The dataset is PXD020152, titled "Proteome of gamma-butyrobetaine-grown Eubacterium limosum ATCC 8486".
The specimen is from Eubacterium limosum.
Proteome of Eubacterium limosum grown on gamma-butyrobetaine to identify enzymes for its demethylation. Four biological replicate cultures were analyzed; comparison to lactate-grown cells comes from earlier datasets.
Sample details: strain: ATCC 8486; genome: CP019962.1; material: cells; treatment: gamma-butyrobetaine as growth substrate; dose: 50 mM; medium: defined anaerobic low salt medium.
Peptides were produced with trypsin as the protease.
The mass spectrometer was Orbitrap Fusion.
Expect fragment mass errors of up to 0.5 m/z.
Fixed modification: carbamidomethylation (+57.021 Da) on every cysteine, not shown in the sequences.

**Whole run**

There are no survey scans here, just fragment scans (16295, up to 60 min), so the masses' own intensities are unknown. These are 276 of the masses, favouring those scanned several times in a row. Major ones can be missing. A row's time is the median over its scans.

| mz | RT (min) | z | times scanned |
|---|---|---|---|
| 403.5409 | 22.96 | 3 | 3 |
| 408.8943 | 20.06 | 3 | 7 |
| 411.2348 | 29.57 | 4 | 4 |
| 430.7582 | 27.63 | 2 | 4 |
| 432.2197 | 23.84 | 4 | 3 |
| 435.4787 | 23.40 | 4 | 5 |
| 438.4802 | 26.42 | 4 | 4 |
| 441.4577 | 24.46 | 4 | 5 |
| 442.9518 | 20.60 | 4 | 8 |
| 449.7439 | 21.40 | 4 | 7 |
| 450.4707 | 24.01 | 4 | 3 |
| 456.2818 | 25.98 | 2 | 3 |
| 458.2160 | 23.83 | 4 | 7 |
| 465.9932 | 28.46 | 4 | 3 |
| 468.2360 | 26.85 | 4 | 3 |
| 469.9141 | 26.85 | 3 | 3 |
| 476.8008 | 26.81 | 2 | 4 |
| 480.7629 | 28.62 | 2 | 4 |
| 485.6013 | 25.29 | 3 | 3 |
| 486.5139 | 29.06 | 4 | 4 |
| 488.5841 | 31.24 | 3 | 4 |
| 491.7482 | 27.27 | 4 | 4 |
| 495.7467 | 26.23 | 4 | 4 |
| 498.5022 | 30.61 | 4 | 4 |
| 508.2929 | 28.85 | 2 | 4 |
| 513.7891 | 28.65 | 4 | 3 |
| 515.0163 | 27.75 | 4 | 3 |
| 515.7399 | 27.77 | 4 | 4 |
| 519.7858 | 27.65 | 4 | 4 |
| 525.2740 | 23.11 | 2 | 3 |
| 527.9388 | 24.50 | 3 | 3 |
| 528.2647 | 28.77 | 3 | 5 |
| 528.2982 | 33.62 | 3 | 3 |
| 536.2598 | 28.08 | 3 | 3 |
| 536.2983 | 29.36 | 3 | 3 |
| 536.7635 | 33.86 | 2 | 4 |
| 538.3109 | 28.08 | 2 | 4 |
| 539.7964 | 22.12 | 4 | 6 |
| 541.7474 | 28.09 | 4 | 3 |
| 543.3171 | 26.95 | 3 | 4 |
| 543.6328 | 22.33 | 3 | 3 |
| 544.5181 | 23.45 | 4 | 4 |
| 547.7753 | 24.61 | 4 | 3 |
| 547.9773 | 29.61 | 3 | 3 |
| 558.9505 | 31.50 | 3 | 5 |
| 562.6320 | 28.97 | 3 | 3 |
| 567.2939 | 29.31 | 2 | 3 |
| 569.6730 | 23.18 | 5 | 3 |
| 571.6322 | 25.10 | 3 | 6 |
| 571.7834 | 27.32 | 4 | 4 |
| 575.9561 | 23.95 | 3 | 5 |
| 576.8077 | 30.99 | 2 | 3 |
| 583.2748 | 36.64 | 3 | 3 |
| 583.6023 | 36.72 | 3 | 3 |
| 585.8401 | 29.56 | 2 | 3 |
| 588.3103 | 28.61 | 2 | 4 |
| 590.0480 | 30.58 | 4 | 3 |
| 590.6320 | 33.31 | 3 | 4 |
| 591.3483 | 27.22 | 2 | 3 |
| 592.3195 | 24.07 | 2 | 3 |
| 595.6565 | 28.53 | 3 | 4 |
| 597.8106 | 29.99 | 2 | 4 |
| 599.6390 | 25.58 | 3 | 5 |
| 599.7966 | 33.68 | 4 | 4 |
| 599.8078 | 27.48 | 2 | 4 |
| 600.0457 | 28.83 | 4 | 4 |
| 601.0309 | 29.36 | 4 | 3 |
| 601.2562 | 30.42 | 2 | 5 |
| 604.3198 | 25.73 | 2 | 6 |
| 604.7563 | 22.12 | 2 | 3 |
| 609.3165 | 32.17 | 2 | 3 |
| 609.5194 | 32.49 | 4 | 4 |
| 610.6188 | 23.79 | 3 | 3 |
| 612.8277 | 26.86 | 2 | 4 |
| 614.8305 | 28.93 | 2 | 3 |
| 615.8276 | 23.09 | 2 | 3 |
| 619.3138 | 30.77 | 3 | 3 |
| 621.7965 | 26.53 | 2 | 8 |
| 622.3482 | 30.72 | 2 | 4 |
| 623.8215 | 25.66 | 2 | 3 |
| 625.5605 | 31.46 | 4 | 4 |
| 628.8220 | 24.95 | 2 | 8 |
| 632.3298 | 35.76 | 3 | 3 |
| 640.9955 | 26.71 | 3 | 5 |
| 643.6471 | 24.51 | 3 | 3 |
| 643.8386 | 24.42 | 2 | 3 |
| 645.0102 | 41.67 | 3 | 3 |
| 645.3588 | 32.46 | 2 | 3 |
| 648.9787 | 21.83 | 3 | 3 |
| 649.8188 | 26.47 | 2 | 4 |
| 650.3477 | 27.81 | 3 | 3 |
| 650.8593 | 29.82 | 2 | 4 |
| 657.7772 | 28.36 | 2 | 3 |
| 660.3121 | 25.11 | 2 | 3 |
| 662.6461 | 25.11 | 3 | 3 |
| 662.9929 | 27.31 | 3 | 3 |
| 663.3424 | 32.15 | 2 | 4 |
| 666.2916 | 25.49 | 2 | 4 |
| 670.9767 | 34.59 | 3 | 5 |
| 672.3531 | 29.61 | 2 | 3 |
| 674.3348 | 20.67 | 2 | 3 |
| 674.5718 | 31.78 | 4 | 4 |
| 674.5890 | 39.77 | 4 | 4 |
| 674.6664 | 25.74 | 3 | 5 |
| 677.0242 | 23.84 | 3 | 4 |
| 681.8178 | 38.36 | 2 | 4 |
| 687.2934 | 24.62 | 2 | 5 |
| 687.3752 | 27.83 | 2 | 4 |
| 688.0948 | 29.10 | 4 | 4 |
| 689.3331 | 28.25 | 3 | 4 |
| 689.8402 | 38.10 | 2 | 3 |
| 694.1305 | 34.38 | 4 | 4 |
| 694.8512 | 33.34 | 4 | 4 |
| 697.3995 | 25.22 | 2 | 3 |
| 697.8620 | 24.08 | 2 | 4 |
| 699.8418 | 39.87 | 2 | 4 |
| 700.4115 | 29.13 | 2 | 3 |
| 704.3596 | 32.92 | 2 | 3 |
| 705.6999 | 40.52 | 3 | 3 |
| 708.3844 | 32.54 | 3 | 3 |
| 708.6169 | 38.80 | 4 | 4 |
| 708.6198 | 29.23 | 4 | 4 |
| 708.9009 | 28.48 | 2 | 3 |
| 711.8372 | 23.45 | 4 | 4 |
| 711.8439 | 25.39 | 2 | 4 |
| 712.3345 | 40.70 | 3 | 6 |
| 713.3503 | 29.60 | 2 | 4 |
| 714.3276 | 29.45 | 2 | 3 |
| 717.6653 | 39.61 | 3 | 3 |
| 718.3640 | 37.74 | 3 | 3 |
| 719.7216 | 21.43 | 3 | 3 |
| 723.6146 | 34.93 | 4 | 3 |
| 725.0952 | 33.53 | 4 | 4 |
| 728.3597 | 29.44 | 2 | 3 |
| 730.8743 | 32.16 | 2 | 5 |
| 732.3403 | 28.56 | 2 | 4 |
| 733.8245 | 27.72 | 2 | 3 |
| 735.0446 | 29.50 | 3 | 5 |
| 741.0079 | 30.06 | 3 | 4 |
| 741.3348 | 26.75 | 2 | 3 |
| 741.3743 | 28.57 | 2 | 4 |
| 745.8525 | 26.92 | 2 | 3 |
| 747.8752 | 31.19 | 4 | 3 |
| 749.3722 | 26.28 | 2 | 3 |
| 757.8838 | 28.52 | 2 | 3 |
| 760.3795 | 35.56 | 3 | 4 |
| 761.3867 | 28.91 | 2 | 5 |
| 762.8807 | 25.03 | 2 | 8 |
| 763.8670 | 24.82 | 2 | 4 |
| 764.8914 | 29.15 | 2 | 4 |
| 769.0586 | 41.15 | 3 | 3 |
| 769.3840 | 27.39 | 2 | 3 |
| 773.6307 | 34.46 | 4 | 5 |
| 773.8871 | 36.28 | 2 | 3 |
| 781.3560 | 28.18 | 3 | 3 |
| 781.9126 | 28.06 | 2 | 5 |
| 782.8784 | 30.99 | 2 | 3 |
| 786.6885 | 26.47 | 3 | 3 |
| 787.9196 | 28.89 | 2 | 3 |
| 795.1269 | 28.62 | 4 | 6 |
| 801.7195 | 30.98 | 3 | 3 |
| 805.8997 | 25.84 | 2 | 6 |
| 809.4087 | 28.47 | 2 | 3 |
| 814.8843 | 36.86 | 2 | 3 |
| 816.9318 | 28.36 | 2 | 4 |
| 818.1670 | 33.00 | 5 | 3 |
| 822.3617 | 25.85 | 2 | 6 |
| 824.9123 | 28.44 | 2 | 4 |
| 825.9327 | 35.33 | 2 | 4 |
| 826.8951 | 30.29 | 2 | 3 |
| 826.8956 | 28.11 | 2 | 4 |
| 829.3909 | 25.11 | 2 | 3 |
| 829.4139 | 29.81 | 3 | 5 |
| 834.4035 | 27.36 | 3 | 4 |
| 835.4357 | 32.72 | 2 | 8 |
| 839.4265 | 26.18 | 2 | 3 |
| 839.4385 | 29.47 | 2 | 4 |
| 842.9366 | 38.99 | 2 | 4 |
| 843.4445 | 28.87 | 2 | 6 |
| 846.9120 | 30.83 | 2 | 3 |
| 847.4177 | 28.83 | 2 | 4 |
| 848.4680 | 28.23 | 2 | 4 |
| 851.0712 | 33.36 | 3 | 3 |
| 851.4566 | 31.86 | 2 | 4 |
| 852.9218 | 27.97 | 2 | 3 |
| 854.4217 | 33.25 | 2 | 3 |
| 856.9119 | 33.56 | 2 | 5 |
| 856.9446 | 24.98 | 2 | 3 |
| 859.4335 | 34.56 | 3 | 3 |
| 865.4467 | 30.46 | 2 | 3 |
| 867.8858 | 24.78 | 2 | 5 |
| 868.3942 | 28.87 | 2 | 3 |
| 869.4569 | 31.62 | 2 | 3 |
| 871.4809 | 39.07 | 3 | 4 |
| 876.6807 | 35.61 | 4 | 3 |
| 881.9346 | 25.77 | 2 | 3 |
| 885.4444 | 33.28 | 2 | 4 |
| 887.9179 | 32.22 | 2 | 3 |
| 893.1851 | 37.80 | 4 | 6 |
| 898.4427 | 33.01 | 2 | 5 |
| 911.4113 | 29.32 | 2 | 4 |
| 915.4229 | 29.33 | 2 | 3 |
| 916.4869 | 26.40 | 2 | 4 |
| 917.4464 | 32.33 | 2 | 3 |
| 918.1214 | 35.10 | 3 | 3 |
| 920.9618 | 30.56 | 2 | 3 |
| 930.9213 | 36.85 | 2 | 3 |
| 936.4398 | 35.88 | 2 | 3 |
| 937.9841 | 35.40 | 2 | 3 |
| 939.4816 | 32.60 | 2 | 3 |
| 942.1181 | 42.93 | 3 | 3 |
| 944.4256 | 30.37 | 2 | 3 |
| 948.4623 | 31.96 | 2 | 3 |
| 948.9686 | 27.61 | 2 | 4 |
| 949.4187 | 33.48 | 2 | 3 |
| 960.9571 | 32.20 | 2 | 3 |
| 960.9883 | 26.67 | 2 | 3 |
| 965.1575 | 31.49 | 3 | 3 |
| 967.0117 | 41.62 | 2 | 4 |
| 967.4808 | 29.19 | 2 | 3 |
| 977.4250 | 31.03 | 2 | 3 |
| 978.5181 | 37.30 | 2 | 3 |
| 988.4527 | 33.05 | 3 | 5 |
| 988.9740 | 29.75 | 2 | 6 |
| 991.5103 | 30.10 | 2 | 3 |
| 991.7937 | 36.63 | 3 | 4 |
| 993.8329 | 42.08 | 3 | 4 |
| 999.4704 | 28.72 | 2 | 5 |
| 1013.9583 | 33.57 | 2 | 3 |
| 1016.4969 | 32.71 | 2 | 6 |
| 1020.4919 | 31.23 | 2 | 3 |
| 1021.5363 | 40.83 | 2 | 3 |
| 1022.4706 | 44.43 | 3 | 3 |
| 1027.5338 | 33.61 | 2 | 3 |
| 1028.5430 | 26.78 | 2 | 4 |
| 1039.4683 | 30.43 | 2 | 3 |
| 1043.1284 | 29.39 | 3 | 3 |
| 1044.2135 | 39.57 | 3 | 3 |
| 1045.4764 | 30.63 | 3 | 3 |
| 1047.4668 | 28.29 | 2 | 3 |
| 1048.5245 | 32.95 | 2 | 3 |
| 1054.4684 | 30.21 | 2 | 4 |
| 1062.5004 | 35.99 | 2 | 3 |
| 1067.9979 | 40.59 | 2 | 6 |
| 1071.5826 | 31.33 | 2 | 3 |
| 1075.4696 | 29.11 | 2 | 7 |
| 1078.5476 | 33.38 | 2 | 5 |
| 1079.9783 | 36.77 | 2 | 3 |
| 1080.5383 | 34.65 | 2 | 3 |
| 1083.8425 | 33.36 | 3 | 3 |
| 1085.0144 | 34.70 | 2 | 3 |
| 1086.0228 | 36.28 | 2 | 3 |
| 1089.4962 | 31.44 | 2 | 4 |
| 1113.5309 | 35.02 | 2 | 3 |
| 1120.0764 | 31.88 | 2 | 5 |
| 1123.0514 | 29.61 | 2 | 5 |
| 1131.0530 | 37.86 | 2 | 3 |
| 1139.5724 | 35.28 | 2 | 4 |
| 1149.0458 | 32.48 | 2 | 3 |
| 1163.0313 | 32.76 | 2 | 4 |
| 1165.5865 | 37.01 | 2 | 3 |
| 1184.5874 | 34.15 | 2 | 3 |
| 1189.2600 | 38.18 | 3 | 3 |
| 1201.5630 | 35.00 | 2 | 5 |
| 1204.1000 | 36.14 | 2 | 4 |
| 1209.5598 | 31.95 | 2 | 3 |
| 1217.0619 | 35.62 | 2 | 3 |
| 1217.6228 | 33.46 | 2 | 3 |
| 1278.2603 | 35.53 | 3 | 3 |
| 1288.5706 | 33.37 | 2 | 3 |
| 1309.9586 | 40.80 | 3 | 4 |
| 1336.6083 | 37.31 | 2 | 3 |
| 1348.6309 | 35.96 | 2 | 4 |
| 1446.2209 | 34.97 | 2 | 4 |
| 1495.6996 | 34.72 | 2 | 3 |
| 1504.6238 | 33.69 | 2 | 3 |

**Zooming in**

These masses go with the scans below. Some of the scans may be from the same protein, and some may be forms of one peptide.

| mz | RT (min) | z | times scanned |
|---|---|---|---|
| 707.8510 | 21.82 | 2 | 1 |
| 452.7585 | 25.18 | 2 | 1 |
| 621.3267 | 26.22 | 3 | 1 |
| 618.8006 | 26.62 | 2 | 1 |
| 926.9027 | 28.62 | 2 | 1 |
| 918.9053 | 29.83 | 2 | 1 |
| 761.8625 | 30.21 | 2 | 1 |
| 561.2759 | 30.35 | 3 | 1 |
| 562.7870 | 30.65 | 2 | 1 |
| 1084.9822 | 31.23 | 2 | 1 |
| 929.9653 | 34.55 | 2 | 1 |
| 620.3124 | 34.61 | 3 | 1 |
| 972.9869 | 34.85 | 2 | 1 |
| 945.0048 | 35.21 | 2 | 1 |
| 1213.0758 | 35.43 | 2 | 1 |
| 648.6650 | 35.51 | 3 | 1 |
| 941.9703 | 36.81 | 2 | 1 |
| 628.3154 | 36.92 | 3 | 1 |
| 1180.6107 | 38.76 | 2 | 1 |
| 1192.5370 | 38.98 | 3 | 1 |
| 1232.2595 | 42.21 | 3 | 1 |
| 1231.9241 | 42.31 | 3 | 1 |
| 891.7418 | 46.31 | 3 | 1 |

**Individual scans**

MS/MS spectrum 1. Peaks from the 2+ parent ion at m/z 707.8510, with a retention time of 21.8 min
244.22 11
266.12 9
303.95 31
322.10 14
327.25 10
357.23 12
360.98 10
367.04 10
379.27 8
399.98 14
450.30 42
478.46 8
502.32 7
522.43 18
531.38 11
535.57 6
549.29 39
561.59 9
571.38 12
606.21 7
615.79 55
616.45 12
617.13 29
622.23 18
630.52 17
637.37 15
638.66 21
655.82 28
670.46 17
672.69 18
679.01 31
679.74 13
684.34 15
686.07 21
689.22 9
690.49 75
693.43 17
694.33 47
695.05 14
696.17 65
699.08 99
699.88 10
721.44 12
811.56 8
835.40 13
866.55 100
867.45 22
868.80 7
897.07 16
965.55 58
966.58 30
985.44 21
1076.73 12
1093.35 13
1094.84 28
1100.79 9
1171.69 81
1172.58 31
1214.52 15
Assigned peaks: 244.22 y2 | 694.33 y6 | 866.55 y8 | 965.55 y9 | 1093.35 y10 | 615.79 y11^2+ | 672.69 y12^2+ | 322.10 b3 | 450.30 b4 | 549.29 b5 | 606.21 b6 | 303.95 b6^2+ | 721.44 b7 | 985.44 b9 | 1171.69 b11 | 531.38 y5 or b5-H2O | 699.08 precursor-H2O^2+ | 966.58 y9 isotope | 1172.58 b11 isotope
Peptide: ALHQVGDYTGEPK (almost certain, 99%)
Source protein: Arylesterase (B2M23_19330, A0AAC9W4W8)

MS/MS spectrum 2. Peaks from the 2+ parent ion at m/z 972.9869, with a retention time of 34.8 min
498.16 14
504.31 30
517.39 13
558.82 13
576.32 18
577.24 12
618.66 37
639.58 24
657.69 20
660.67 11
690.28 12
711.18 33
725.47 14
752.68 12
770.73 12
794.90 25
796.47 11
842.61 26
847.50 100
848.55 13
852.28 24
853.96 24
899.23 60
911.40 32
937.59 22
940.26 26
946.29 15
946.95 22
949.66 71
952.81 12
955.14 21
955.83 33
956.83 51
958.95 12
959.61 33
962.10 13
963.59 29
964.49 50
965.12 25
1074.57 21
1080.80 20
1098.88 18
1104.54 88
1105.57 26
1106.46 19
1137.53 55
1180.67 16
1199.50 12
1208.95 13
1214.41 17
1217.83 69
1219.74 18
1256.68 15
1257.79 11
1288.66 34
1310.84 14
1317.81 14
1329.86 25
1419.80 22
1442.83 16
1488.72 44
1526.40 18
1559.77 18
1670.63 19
Assigned peaks: 504.31 y4 | 847.50 y7 | 1104.54 y9 | 1217.83 y10 | 1288.66 y11 | 1488.72 y13 | 848.55 y7 isotope | 1105.57 y9 isotope
Peptide: LETIAEALEQN(deam)DLDLEK (about even, 60%)
Source protein: Exodeoxyribonuclease 7 small subunit (xseB, A0A1H0LVB9), if the peptide is right

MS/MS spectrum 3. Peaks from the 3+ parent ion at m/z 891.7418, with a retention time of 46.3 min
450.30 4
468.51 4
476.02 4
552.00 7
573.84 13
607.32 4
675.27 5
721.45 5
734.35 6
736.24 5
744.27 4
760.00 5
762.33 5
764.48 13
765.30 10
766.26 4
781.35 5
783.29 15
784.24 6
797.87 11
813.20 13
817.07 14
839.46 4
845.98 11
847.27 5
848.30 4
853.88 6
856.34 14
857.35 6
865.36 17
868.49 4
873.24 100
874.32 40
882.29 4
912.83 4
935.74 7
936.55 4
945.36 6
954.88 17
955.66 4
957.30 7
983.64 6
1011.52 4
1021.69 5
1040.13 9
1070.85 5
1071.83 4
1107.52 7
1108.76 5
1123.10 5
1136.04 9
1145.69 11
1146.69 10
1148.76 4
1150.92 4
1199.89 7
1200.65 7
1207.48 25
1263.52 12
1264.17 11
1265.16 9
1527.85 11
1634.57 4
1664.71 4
Assigned peaks: none made
Peptide: no confident match

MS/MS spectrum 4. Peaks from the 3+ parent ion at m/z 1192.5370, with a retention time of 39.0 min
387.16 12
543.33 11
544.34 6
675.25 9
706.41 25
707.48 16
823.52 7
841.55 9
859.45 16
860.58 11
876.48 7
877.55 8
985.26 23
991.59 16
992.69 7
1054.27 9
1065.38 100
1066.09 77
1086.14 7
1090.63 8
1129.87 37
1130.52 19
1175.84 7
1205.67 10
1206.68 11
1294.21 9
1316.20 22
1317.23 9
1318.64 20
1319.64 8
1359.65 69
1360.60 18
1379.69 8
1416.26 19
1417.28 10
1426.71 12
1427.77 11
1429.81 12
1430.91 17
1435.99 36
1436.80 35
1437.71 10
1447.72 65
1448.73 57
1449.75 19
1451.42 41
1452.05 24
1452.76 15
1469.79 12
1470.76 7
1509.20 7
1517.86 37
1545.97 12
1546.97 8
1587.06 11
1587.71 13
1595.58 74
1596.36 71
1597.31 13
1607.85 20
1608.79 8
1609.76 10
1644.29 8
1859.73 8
Assigned peaks: 387.16 y3 | 543.33 y5 | 706.41 y6 | 876.48 y8 | 991.59 y9 | 1090.63 y10 | 1205.67 y11 | 1469.79 y13 | 985.26 y17^2+ | 1065.38 y18^2+ | 1129.87 y19^2+ | 1451.42 y25^2+ | 675.25 b8 | 859.45 b10 | 1318.64 b14 | 1447.72 b15 | 1607.85 b16 | 1054.27 b20^2+ | 1435.99 b27^2+ | 1545.97 b29^2+ | 1595.58 b30^2+ | 1452.76 y13-NH3 | 841.55 b10-H2O | 1426.71 b27-H2O^2+ | 860.58 b10 isotope | 992.69 y9 isotope | 1319.64 b14 isotope | 1448.73 b15 isotope | 1470.76 y13 isotope | 1608.79 b16 isotope
Peptide: GGSDTSAVALSCVLECPCEIYTDVDGIYGVDPR (highly likely, 90%)
Source protein: Aspartokinase (B2M23_10340, A0AAC9QU20)

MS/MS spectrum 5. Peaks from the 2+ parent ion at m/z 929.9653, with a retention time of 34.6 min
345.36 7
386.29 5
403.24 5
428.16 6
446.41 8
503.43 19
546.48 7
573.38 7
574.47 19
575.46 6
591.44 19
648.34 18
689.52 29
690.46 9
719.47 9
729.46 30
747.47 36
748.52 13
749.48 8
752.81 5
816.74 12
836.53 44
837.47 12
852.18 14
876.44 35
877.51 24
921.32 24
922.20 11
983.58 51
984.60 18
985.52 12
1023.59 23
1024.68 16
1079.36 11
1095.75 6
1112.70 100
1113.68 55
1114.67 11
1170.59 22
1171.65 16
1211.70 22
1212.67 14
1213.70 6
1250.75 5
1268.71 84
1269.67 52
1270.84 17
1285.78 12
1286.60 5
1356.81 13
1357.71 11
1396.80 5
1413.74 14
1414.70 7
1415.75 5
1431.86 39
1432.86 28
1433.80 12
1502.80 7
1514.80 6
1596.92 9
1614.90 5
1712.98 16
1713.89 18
Assigned peaks: 345.36 y3 | 446.41 y4 | 503.43 y5 | 574.47 y6 | 689.52 y7 | 836.53 y8 | 983.58 y9 | 1112.70 y10 | 1211.70 y11 | 1268.71 y12 | 1431.86 y13 | 1502.80 y14 | 816.74 y15^2+ | 852.18 y16^2+ | 428.16 b5 | 591.44 b6 | 648.34 b7 | 747.47 b8 | 876.44 b9 | 1023.59 b10 | 1170.59 b11 | 1285.78 b12 | 1356.81 b13 | 1413.74 b14 | 1514.80 b15 | 1712.98 b17 | 1095.75 y10-NH3 | 1250.75 y12-H2O | 1614.90 y15-NH3 | 573.38 b6-H2O | 729.46 b8-H2O | 1396.80 b14-NH3 | 719.47 a8 | 921.32 precursor-H2O^2+ | 575.46 y6 isotope | 690.46 y7 isotope | 748.52 b8 isotope | 837.47 y8 isotope | 877.51 b9 isotope | 984.60 y9 isotope | 1024.68 b10 isotope | 1113.68 y10 isotope | 1171.65 b11 isotope | 1212.67 y11 isotope | 1269.67 y12 isotope | 1286.60 b12 isotope | 1357.71 b13 isotope | 1432.86 y13 isotope | 1713.89 b17 isotope
Peptide: GVAEAYGVEFFDAGTVVK (almost certain, 99%)
Source protein: Arylesterase (B2M23_19330, A0AAC9W4W8)

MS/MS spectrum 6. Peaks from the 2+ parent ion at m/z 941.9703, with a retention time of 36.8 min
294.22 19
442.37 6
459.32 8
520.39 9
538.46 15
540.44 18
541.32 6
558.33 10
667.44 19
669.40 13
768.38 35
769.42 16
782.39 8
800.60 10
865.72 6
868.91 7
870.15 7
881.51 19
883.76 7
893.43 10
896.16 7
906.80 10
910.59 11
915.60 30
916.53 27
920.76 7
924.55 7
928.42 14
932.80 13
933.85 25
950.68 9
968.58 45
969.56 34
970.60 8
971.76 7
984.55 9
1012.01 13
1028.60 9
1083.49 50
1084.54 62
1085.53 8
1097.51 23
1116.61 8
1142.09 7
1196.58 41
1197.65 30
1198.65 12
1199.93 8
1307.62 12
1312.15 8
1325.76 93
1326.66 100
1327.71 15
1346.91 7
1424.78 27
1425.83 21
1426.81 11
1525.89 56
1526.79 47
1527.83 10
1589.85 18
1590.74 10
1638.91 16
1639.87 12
Assigned peaks: 294.22 y2 | 538.46 y4 | 667.44 y5 | 768.38 y6 | 881.51 y7 | 968.58 y8 | 1083.49 y9 | 1196.58 y10 | 1325.76 y11 | 1424.78 y12 | 1525.89 y13 | 1638.91 y14 | 459.32 b4 | 558.33 b5 | 800.60 b7 | 915.60 b8 | 1589.85 b14 | 520.39 y4-H2O | 1307.62 y11-H2O | 442.37 b4-NH3 | 540.44 b5-H2O | 669.40 b6-H2O | 782.39 b7-H2O | 984.55 b9-H2O | 541.32 b5-H2O isotope | 769.42 y6 isotope | 969.56 y8 isotope | 1197.65 y10 isotope | 1425.83 y12 isotope | 1526.79 y13 isotope | 1590.74 b14 isotope | 1639.87 y14 isotope
Peptide: FPITVELDSLTEEDFK (almost certain, 99%)
Source protein: ATP-dependent protease ATP-binding subunit HslU (B2M23_19130, A0AAC9QXB7)

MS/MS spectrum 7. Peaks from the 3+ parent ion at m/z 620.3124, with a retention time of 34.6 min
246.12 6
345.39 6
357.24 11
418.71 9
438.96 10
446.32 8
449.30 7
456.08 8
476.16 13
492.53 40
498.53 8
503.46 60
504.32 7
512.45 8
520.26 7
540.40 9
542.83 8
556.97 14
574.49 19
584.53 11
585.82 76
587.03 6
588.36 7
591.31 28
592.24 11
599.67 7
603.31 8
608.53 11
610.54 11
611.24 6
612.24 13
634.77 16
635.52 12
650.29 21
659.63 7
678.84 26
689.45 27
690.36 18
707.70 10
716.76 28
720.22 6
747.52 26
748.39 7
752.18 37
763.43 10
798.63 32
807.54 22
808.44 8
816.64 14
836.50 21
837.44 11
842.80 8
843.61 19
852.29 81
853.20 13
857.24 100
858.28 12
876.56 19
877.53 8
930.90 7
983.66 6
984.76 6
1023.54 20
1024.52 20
The same neutral mass as scan 5, at another charge and at about the same time. The peaks in common include that scan's y4, y5, y6, y7, y8, y9, y15^2+ and y16^2+.
Assigned peaks: 446.32 y4 | 503.46 y5 | 574.49 y6 | 689.45 y7 | 836.50 y8 | 983.66 y9 | 492.53 y9^2+ | 556.97 y10^2+ | 716.76 y13^2+ | 752.18 y14^2+ | 816.64 y15^2+ | 852.29 y16^2+ | 357.24 b4 | 591.31 b6 | 747.52 b8 | 876.56 b9 | 438.96 b9^2+ | 1023.54 b10 | 512.45 b10^2+ | 585.82 b11^2+ | 678.84 b13^2+ | 857.24 b17^2+ | 798.63 b16-H2O^2+ | 707.70 b14^2+ or y13-H2O^2+ | 807.54 b16^2+ or y15-H2O^2+ | 504.32 y5 isotope | 592.24 b6 isotope | 748.39 b8 isotope | 837.44 y8 isotope | 877.53 b9 isotope
Peptide: GVAEAYGVEFFDAGTVVK (almost certain, 99%)
Source protein: Arylesterase (B2M23_19330, A0AAC9W4W8)

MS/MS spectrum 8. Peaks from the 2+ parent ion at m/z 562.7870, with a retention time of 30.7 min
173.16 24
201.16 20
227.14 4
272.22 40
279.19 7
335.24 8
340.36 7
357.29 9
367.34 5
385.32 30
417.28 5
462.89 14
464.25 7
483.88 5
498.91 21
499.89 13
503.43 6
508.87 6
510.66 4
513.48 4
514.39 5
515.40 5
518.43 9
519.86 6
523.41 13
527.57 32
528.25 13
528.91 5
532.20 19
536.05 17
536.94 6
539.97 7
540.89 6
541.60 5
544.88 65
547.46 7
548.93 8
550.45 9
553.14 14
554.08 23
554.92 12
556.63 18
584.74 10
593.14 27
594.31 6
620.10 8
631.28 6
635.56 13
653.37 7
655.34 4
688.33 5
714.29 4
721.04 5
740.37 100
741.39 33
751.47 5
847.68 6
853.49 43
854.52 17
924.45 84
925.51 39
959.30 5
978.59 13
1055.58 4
Assigned peaks: 335.24 y3 | 464.25 y4 | 740.37 y6 | 853.49 y7 | 924.45 y8 | 462.89 y8^2+ | 201.16 b2 | 272.22 b3 | 385.32 b4 | 978.59 b9 | 367.34 b4-H2O | 514.39 b5-H2O | 173.16 a2 | 357.29 a4 | 554.08 precursor-H2O^2+ | 741.39 y6 isotope | 854.52 y7 isotope | 925.51 y8 isotope
Peptide: SLALFEEGMK (almost certain, 99%)
Source protein: Exodeoxyribonuclease 7 small subunit (xseB, A0A1H0LVB9)

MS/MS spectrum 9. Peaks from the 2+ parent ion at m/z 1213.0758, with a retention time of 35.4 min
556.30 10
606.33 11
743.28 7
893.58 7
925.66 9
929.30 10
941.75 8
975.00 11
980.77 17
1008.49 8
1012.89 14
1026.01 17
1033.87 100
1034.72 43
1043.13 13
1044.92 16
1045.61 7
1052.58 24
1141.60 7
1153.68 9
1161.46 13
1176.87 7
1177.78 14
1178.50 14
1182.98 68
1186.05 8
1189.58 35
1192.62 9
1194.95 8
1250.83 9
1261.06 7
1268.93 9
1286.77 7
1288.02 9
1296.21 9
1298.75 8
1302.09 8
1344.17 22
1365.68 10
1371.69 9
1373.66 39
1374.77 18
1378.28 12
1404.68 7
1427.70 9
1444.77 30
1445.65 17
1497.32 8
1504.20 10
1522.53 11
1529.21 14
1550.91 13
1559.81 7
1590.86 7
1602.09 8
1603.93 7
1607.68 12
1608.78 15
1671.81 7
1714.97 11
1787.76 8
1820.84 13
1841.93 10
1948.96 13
Assigned peaks: 606.33 y5 | 893.58 y8 | 1008.49 y9 | 1286.77 y11 | 1373.66 y12 | 1444.77 y13 | 1607.68 y14 | 1841.93 y16 | 1052.58 b9 | 1603.93 b14 | 1153.68 y10-H2O | 1427.70 y13-NH3 | 1590.86 y14-NH3 | 1948.96 b17-H2O | 556.30 a5 | 1374.77 y12 isotope | 1445.65 y13 isotope
Peptide: LLEEVSFYASDYDADTFVVNK (highly likely, 90%)
Source protein: ATP-dependent protease ATP-binding subunit HslU (B2M23_19130, A0AAC9QXB7)

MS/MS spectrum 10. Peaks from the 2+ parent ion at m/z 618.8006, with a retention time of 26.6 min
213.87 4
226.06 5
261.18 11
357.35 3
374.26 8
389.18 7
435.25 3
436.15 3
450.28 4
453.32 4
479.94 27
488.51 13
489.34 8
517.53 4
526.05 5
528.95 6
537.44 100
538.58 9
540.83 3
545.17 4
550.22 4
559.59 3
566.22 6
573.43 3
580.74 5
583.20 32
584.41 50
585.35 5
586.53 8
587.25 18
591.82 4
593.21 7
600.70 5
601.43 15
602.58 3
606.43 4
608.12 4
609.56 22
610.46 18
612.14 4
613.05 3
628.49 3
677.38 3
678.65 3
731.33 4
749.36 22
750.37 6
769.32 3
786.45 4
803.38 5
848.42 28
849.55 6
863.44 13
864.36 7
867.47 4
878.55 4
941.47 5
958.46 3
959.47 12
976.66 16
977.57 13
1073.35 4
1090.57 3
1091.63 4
Assigned peaks: 374.26 y3 | 489.34 y4 | 749.36 y6 | 848.42 y7 | 976.66 y8 | 537.44 y9^2+ | 389.18 b3 | 863.44 b7 | 1090.57 b9 | 357.35 y3-NH3 | 479.94 y8-H2O^2+ | 261.18 b2 or y2 | 959.47 b8-NH3 or y8-NH3 | 750.37 y6 isotope | 849.55 y7 isotope | 864.36 b7 isotope
Peptide: YPQVEMDINK (almost certain, 99%)
Source protein: Aspartokinase (B2M23_10340, A0AAC9QU20)

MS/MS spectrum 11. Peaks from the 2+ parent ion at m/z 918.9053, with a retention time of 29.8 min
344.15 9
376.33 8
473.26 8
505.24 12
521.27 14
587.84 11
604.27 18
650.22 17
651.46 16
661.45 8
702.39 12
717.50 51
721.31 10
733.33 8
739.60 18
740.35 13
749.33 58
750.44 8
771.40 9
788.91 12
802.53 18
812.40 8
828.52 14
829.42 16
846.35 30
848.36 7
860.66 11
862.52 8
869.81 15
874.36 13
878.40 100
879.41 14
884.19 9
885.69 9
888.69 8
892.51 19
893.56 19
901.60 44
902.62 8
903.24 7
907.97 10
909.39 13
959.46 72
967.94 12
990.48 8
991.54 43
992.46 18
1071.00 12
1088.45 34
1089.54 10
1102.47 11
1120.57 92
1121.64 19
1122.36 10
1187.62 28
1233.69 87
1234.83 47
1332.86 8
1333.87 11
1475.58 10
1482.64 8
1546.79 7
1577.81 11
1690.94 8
Assigned peaks: 521.27 y5 | 650.22 y6 | 749.33 y7 | 878.40 y8 | 991.54 y9 | 1120.57 y10 | 1233.69 y11 | 788.91 y14^2+ | 376.33 b3 | 505.24 b4 | 604.27 b5 | 717.50 b6 | 846.35 b7 | 959.46 b8 | 1088.45 b9 | 1187.62 b10 | 1546.79 b13 | 1102.47 y10-H2O | 828.52 b7-H2O | 750.44 y7 isotope | 879.41 y8 isotope | 992.46 y9 isotope | 1089.54 b9 isotope | 1121.64 y10 isotope | 1234.83 y11 isotope
Peptide: MEDEVIEIEVEDDGSK (almost certain, 99%)
Source protein: ATP-dependent protease ATP-binding subunit HslU (B2M23_19130, A0AAC9QXB7)

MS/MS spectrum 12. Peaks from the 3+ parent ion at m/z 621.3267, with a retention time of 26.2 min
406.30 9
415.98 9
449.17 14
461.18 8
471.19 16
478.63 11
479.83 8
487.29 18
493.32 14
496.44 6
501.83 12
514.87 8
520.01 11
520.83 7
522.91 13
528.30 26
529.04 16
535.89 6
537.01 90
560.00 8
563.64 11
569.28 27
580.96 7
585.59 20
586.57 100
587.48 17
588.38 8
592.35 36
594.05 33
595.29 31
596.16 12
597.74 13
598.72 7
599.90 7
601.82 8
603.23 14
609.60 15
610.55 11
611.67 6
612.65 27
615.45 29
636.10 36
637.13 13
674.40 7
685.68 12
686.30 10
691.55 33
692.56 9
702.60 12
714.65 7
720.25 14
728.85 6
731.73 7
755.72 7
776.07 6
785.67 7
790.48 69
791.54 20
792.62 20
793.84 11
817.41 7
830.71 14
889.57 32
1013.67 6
Assigned peaks: 406.30 y4 | 493.32 y5 | 592.35 y6 | 691.55 y7 | 790.48 y8 | 889.57 y9 | 487.29 b8^2+ | 537.01 b9^2+ | 586.57 b10^2+ | 636.10 b11^2+ | 685.68 b12^2+ | 728.85 b13^2+ | 674.40 y7-NH3 | 615.45 precursor-H2O^3+ | 692.56 y7 isotope | 791.54 y8 isotope
Peptide: KREEGNQMVVVVSAMGK (almost certain, 99%)
Source protein: Aspartokinase (B2M23_10340, A0AAC9QU20)

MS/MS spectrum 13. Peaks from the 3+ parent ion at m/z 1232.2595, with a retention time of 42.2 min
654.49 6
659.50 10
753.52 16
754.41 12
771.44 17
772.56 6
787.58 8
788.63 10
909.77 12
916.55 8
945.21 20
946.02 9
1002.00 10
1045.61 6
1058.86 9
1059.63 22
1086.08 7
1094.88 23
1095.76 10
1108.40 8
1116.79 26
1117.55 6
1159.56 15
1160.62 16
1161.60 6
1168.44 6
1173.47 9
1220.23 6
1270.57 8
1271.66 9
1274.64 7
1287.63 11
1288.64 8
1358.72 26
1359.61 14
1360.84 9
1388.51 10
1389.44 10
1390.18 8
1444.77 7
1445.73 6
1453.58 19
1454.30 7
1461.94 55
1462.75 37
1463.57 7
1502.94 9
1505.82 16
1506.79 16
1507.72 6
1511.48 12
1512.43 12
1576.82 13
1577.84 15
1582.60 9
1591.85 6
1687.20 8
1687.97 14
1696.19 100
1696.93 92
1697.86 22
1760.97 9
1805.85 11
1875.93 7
Assigned peaks: 659.50 y6 | 787.58 y7 | 916.55 y8 | 1045.61 y9 | 1159.56 y10 | 1287.63 y11 | 1358.72 y12 | 1505.82 y13 | 753.52 y13^2+ | 1576.82 y14 | 909.77 y16^2+ | 945.21 y17^2+ | 1002.00 y18^2+ | 1116.79 y20^2+ | 1173.47 y21^2+ | 1388.51 y25^2+ | 1461.94 y26^2+ | 1511.48 y27^2+ | 1591.85 b14 | 1805.85 b16 | 1059.63 b19^2+ | 1454.30 b26^2+ | 1696.19 b30^2+ | 1270.57 y11-NH3 | 1444.77 b13-H2O | 1086.08 b20-H2O^2+ | 1288.64 y11 isotope | 1359.61 y12 isotope | 1445.73 b13-H2O isotope | 1506.79 y13 isotope | 1577.84 y14 isotope
Peptide: TEDVDLVFEDDAIETLAQIAFAQNEEQENIGAR via the M+1 peak (about even, 45%); alternatively TEDVN(deam)LVFEDDAIETLAQIAFAQNEEQENIGAR via the M+1 peak (less likely, 20%); alternatively TEDVNLVFEDDAIETLAQIAFAQNEEQENIGAR via the M+2 peak (less likely, 15%)
Source protein: ATP-dependent protease ATP-binding subunit HslU (B2M23_19130, A0AAC9QXB7) (or a close relative), if the peptide is right

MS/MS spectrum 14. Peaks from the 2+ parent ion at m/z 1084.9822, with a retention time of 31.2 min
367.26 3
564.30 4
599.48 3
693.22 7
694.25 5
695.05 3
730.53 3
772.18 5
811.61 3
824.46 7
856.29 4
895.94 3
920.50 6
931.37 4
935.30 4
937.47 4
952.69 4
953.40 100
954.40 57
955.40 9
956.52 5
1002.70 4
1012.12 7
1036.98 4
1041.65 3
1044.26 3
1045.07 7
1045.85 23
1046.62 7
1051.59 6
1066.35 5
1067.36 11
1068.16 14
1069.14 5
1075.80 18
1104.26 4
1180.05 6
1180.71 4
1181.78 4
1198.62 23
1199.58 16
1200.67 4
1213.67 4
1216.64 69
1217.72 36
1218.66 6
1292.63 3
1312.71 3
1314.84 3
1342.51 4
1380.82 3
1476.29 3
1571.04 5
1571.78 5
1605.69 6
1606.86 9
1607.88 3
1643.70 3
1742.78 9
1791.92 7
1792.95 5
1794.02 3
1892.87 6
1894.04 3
Assigned peaks: 564.30 y5 | 693.22 y6 | 856.29 y7 | 953.40 y8 | 1213.67 y10 | 1742.78 y15 | 599.48 b6 | 1216.64 b11 | 1605.69 b14 | 1791.92 b16 | 1892.87 b17 | 935.30 y8-H2O | 1066.35 y9-H2O | 811.61 b8-NH3 | 1198.62 b11-H2O | 1067.36 b10-H2O or y9-NH3 | 1075.80 precursor-H2O^2+ | 954.40 y8 isotope | 1217.72 b11 isotope | 1792.95 b16 isotope | 1894.04 b17 isotope
Peptide: VTILTADNQEMPYEGETEE (almost certain, 99%)
Source protein: Exodeoxyribonuclease 7 small subunit (xseB, A0A1H0LVB9)

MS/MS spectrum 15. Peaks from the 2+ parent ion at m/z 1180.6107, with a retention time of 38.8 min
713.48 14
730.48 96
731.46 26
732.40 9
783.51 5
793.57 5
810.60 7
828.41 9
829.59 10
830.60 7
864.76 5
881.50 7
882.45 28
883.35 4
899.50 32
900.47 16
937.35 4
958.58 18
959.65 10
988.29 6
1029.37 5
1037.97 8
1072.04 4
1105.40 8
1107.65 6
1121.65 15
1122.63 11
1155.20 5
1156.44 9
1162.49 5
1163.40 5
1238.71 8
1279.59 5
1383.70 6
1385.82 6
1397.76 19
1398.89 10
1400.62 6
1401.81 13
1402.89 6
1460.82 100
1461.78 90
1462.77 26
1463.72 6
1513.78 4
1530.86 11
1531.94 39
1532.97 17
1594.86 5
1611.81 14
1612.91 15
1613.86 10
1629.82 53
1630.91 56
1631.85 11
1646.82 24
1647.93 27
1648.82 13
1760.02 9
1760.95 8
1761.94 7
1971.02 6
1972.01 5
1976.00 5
Assigned peaks: none made
Peptide: unassigned

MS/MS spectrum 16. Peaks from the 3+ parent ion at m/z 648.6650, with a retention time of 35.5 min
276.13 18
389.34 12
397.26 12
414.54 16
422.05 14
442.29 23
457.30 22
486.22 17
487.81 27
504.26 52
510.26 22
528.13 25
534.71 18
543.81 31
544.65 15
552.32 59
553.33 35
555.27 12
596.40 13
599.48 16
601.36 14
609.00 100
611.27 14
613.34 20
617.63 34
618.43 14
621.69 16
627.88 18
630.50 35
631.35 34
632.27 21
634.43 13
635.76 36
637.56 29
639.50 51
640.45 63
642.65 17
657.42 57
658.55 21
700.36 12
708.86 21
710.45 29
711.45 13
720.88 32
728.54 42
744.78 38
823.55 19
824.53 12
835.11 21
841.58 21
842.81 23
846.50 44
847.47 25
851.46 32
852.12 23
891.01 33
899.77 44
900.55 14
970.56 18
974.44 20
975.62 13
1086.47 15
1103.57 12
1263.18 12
Assigned peaks: 276.13 y2 | 389.34 y3 | 504.26 y4 | 617.63 y5 | 846.50 y7 | 974.44 y8 | 487.81 y8^2+ | 1103.57 y9 | 552.32 y9^2+ | 609.00 y10^2+ | 708.86 y12^2+ | 744.78 y13^2+ | 851.46 y15^2+ | 457.30 b4 | 657.42 b6 | 728.54 b7 | 841.58 b8 | 970.56 b9 | 720.88 b13^2+ | 835.11 b15^2+ | 899.77 b16^2+ | 599.48 y5-H2O | 510.26 b5-H2O | 639.50 b6-H2O | 710.45 b7-H2O | 823.55 b8-H2O | 486.22 y4-H2O or b9^2+ | 658.55 b6 isotope | 711.45 b7-H2O isotope | 824.53 b8-H2O isotope | 847.47 y7 isotope | 975.62 y8 isotope
Peptide: LETIAEALEQNDLDLEK (almost certain, 99%)
Source protein: Exodeoxyribonuclease 7 small subunit (xseB, A0A1H0LVB9)

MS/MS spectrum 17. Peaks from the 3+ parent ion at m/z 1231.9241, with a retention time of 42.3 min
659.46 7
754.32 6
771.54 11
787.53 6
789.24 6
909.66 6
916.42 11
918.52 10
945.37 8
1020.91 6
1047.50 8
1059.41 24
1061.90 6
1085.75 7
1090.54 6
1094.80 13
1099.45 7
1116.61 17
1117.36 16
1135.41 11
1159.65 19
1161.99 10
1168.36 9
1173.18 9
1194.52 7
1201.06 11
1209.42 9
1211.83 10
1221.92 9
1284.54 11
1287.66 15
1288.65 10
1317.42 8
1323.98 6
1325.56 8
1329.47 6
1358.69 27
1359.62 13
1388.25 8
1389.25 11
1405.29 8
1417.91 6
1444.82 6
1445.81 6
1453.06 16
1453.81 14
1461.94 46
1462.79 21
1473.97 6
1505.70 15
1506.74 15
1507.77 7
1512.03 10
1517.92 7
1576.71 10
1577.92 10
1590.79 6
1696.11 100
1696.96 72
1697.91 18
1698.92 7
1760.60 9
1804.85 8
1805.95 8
Assigned peaks: 659.46 y6 | 787.53 y7 | 916.42 y8 | 1159.65 y10 | 1287.66 y11 | 1358.69 y12 | 1505.70 y13 | 1576.71 y14 | 909.66 y16^2+ | 945.37 y17^2+ | 1116.61 y20^2+ | 1173.18 y21^2+ | 1323.98 y24^2+ | 1388.25 y25^2+ | 1461.94 y26^2+ | 771.54 b7 | 918.52 b8 | 1047.50 b9 | 1590.79 b14 | 1804.85 b16 | 1059.41 b19^2+ | 1094.80 b20^2+ | 1168.36 b21^2+ | 1389.25 b25^2+ | 1517.92 b27^2+ | 1696.11 b30^2+ | 754.32 b7-NH3 | 1085.75 b20-H2O^2+ | 1288.65 y11 isotope | 1359.62 y12 isotope | 1506.74 y13 isotope | 1805.95 b16 isotope
Peptide: TEDVNLVFEDDAIETLAQIAFAQNEEQENIGAR via the M+1 peak (more likely than not, 80%); alternatively TEDVDLVFEDDAIETLAQIAFAQNEEQENIGAR (less likely, 10%)
More than one peptide fits the precursor and some of the fragments.
Source protein: ATP-dependent protease ATP-binding subunit HslU (B2M23_19130, A0AAC9QXB7), if the peptide is right

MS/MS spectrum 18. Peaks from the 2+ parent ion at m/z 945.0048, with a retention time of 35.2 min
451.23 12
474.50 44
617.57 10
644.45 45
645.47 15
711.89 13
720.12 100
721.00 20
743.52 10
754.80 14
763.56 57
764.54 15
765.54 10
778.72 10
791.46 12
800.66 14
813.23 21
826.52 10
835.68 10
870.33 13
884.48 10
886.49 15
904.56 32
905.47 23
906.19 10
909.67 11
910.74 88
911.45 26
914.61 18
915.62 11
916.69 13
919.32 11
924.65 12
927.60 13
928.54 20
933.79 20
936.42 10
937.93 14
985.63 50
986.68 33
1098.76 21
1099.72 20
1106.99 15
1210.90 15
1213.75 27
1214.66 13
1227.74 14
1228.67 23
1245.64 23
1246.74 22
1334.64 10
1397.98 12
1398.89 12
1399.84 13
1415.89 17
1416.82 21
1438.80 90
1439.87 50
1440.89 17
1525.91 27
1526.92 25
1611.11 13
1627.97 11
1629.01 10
Assigned peaks: 474.50 y4 | 644.45 y6 | 743.52 y7 | 800.66 y8 | 914.61 y9 | 985.63 y10 | 1098.76 y11 | 1213.75 y12 | 1438.80 y14 | 720.12 y14^2+ | 1525.91 y15 | 763.56 y15^2+ | 813.23 y16^2+ | 451.23 b4 | 791.46 b7 | 904.56 b8 | 1245.64 b12 | 1415.89 b14 | 1627.97 b16 | 886.49 b8-H2O | 1227.74 b12-H2O | 1228.67 b12-NH3 | 645.47 y6 isotope | 905.47 b8 isotope | 915.62 y9 isotope | 986.68 y10 isotope | 1214.66 y12 isotope | 1246.74 b12 isotope | 1439.87 y14 isotope | 1526.92 y15 isotope | 1629.01 b16 isotope
Peptide: YTVSPQDIANGVGILVDK (almost certain, 99%)
Source protein: Arylesterase (B2M23_19330, A0AAC9W4W8)

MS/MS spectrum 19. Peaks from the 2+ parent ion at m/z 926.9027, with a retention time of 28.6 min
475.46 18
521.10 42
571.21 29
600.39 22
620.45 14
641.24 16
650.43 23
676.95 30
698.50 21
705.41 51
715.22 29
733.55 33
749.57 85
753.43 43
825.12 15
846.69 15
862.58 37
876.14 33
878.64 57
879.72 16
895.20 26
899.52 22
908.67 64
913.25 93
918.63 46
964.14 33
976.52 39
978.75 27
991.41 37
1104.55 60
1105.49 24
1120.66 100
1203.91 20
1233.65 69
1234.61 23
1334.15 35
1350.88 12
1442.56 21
Relative to scan 11, the neutral mass is about 15.99 Da heavier. Shared peaks include that scan's y6, y7, y8, y9, y10 and y11. Shifted by that mass: that scan's b5 to 620.45, b6 to 733.55, b7 to 862.58, b9 to 1104.55, b10 to 1203.91.
Assigned peaks: 650.43 y6 | 749.57 y7 | 878.64 y8 | 991.41 y9 | 1120.66 y10 | 1233.65 y11 | 620.45 b5 | 733.55 b6 | 862.58 b7 | 1104.55 b9 | 1203.91 b10 | 705.41 a6 | 521.10 b4 or y5 | 879.72 y8 isotope | 1105.49 b9 isotope | 1234.61 y11 isotope
Peptide: M(ox)EDEVIEIEVEDDGSK (highly likely, 90%)
Source protein: ATP-dependent protease ATP-binding subunit HslU (B2M23_19130, A0AAC9QXB7)

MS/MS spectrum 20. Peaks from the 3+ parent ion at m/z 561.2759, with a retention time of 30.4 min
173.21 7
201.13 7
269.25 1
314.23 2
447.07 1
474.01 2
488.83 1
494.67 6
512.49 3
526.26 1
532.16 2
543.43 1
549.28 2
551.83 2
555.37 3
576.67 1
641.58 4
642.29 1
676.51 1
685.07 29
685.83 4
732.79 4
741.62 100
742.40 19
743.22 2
Assigned peaks: 512.49 y8^2+ | 641.58 y10^2+ | 685.07 y11^2+ | 741.62 y12^2+ | 494.67 y12^3+ | 201.13 b2 | 555.37 precursor-H2O^3+
Peptide: SLLSEEMRDEFTPK (almost certain, 99%)
Source protein: ATP-dependent protease ATP-binding subunit HslU (B2M23_19130, A0AAC9QXB7)

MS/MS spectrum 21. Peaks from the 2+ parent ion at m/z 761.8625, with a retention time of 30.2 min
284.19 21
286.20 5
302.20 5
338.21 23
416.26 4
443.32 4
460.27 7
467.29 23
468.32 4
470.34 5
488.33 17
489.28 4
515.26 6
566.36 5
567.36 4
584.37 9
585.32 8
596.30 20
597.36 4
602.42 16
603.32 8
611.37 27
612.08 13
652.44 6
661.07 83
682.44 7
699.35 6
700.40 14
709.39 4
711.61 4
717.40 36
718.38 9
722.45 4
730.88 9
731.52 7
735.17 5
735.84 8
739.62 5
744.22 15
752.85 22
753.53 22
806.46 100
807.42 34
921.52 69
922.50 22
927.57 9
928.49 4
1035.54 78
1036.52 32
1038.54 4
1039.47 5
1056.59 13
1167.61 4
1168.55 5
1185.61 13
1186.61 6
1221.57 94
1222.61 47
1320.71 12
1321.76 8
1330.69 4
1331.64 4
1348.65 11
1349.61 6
Assigned peaks: 338.21 y2 | 467.29 y3 | 596.30 y4 | 709.39 y5 | 806.46 y6 | 921.52 y7 | 1035.54 y8 | 1221.57 y9 | 611.37 y9^2+ | 1320.71 y10 | 661.07 y10^2+ | 711.61 y11^2+ | 302.20 b3 | 488.33 b4 | 602.42 b5 | 717.40 b6 | 927.57 b8 | 1056.59 b9 | 1185.61 b10 | 1348.65 b11 | 284.19 b3-H2O | 470.34 b4-H2O | 584.37 b5-H2O | 699.35 b6-H2O | 700.40 b6-NH3 | 1038.54 b9-H2O | 1039.47 b9-NH3 | 1167.61 b10-H2O | 1168.55 b10-NH3 | 1330.69 b11-H2O | 460.27 a4 | 752.85 precursor-H2O^2+ | 468.32 y3 isotope | 489.28 b4 isotope | 597.36 y4 isotope | 603.32 b5 isotope | 718.38 b6 isotope | 807.42 y6 isotope | 922.50 y7 isotope | 928.49 b8 isotope | 1036.52 y8 isotope | 1186.61 b10 isotope | 1222.61 y9 isotope | 1321.76 y10 isotope | 1349.61 b11 isotope
Peptide: TTVWNDPIEEYR (almost certain, 99%)
Source protein: Arylesterase (B2M23_19330, A0AAC9W4W8)

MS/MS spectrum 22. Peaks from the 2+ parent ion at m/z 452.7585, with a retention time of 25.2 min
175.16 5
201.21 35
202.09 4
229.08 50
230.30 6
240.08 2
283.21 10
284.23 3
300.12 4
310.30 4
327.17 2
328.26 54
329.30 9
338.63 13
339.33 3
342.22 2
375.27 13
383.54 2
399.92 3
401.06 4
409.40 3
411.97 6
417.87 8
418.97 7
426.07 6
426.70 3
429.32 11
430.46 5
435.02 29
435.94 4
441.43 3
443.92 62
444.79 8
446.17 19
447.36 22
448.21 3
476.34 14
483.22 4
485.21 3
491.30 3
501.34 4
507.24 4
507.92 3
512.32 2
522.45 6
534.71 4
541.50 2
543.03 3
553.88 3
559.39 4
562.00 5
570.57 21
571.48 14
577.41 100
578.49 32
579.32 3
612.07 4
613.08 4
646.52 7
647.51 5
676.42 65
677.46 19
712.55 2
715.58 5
Assigned peaks: 175.16 y1 | 375.27 y3 | 476.34 y4 | 577.41 y5 | 676.42 y6 | 338.63 y6^2+ | 229.08 b2 | 328.26 b3 | 429.32 b4 | 559.39 y5-H2O | 310.30 b3-H2O | 512.32 b5-H2O | 201.21 a2 | 443.92 precursor-H2O^2+ | 578.49 y5 isotope | 677.46 y6 isotope
Peptide: DLVTTSIR (almost certain, 99%)
Source protein: ATP-dependent protease ATP-binding subunit HslU (B2M23_19130, A0AAC9QXB7)

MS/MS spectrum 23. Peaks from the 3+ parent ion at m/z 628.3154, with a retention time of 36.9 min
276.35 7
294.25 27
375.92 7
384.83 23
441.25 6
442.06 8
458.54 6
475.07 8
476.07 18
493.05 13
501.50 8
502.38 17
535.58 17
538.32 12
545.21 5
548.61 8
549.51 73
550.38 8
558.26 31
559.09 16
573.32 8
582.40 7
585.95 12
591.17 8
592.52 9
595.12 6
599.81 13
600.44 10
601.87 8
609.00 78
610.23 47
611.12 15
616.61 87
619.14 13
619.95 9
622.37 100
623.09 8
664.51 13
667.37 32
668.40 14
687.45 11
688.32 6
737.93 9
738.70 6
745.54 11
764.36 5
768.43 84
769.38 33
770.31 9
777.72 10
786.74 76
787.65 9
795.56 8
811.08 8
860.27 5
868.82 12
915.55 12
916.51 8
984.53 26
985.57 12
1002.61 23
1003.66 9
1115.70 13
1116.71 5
Same neutral mass as scan 6, in a different charge state and at about the same time. Shared peaks include scan 6's b8, y2, y4, y5 and y6.
Assigned peaks: 294.25 y2 | 538.32 y4 | 667.37 y5 | 768.43 y6 | 384.83 y6^2+ | 687.45 b6 | 915.55 b8 | 458.54 b8^2+ | 1002.61 b9 | 1115.70 b10 | 609.00 b11^2+ | 737.93 b13^2+ | 795.56 b14^2+ | 811.08 y14-H2O^2+ | 984.53 b9-H2O | 493.05 b9-H2O^2+ | 549.51 b10-H2O^2+ | 664.51 b12-H2O^2+ | 786.74 b14-H2O^2+ | 558.26 b10^2+ or b5 | 868.82 y15^2+ or b15^2+ | 622.37 precursor-H2O^3+ | 668.40 y5 isotope | 688.32 b6 isotope | 769.38 y6 isotope | 916.51 b8 isotope | 985.57 b9-H2O isotope | 1003.66 b9 isotope | 1116.71 b10 isotope
Peptide: FPITVELDSLTEEDFK (almost certain, 99%)
Source protein: ATP-dependent protease ATP-binding subunit HslU (B2M23_19130, A0AAC9QXB7)

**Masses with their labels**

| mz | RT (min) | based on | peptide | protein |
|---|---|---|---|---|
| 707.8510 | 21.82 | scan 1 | ALHQVGDYTGEPK | Arylesterase (A0AAC9W4W8) |
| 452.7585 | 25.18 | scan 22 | DLVTTSIR | ATP-dependent protease ATP-binding subunit HslU (A0AAC9QXB7) |
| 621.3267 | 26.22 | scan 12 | KREEGNQMVVVVSAMGK | Aspartokinase (A0AAC9QU20) |
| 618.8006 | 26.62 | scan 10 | YPQVEMDINK | Aspartokinase (A0AAC9QU20) |
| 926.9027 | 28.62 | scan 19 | M(ox)EDEVIEIEVEDDGSK | ATP-dependent protease ATP-binding subunit HslU (A0AAC9QXB7) |
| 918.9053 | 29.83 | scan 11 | MEDEVIEIEVEDDGSK | ATP-dependent protease ATP-binding subunit HslU (A0AAC9QXB7) |
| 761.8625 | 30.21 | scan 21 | TTVWNDPIEEYR | Arylesterase (A0AAC9W4W8) |
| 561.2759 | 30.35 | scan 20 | SLLSEEMRDEFTPK | ATP-dependent protease ATP-binding subunit HslU (A0AAC9QXB7) |
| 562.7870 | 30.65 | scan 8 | SLALFEEGMK | xseB |
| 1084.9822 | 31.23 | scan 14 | VTILTADNQEMPYEGETEE | xseB |
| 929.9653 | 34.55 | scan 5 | GVAEAYGVEFFDAGTVVK | Arylesterase (A0AAC9W4W8) |
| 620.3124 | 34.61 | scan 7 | GVAEAYGVEFFDAGTVVK | Arylesterase (A0AAC9W4W8) |
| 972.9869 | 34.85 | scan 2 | LETIAEALEQN(deam)DLDLEK (uncertain) | xseB, if the peptide is right |
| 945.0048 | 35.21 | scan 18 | YTVSPQDIANGVGILVDK | Arylesterase (A0AAC9W4W8) |
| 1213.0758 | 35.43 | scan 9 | LLEEVSFYASDYDADTFVVNK | ATP-dependent protease ATP-binding subunit HslU (A0AAC9QXB7) |
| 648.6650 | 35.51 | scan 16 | LETIAEALEQNDLDLEK | xseB |
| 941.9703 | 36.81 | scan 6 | FPITVELDSLTEEDFK | ATP-dependent protease ATP-binding subunit HslU (A0AAC9QXB7) |
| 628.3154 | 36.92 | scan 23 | FPITVELDSLTEEDFK | ATP-dependent protease ATP-binding subunit HslU (A0AAC9QXB7) |
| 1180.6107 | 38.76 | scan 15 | no label | - |
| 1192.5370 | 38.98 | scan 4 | GGSDTSAVALSCVLECPCEIYTDVDGIYGVDPR | Aspartokinase (A0AAC9QU20) |
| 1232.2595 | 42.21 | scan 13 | TEDVDLVFEDDAIETLAQIAFAQNEEQENIGAR via the M+1 peak (only a guess) | ATP-dependent protease ATP-binding subunit HslU (A0AAC9QXB7) (or a close relative), if the peptide is right |
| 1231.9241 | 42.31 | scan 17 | TEDVNLVFEDDAIETLAQIAFAQNEEQENIGAR via the M+1 peak (uncertain) | ATP-dependent protease ATP-binding subunit HslU (A0AAC9QXB7), if the peptide is right |
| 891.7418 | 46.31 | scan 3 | no label | - |

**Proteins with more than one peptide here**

- Scans 1, 5, 7, 18 and 21: 4 peptides of Arylesterase (B2M23_19330, A0AAC9W4W8). These scans cover residues 58-69, 101-131 and 168-185 of its 215 residues.
- Scans 4, 10 and 12: 3 peptides of Aspartokinase (B2M23_10340, A0AAC9QU20). These scans cover residues 29-45, 151-183 and 330-339 of its 404 residues.
- Scans 6, 9, 11, 19, 20, 22 and 23: 5 peptides of ATP-dependent protease ATP-binding subunit HslU (B2M23_19130, A0AAC9QXB7). These scans cover residues 40-53, 104-111, 198-213, 356-371 and 432-452 of its 473 residues. Scans 13 and 17 may belong here too.
- Scans 8, 14 and 16: 3 peptides of Exodeoxyribonuclease 7 small subunit (xseB, A0A1H0LVB9). These scans cover residues 13-39 and 55-73 of its 73 residues. Scan 2 may belong here too.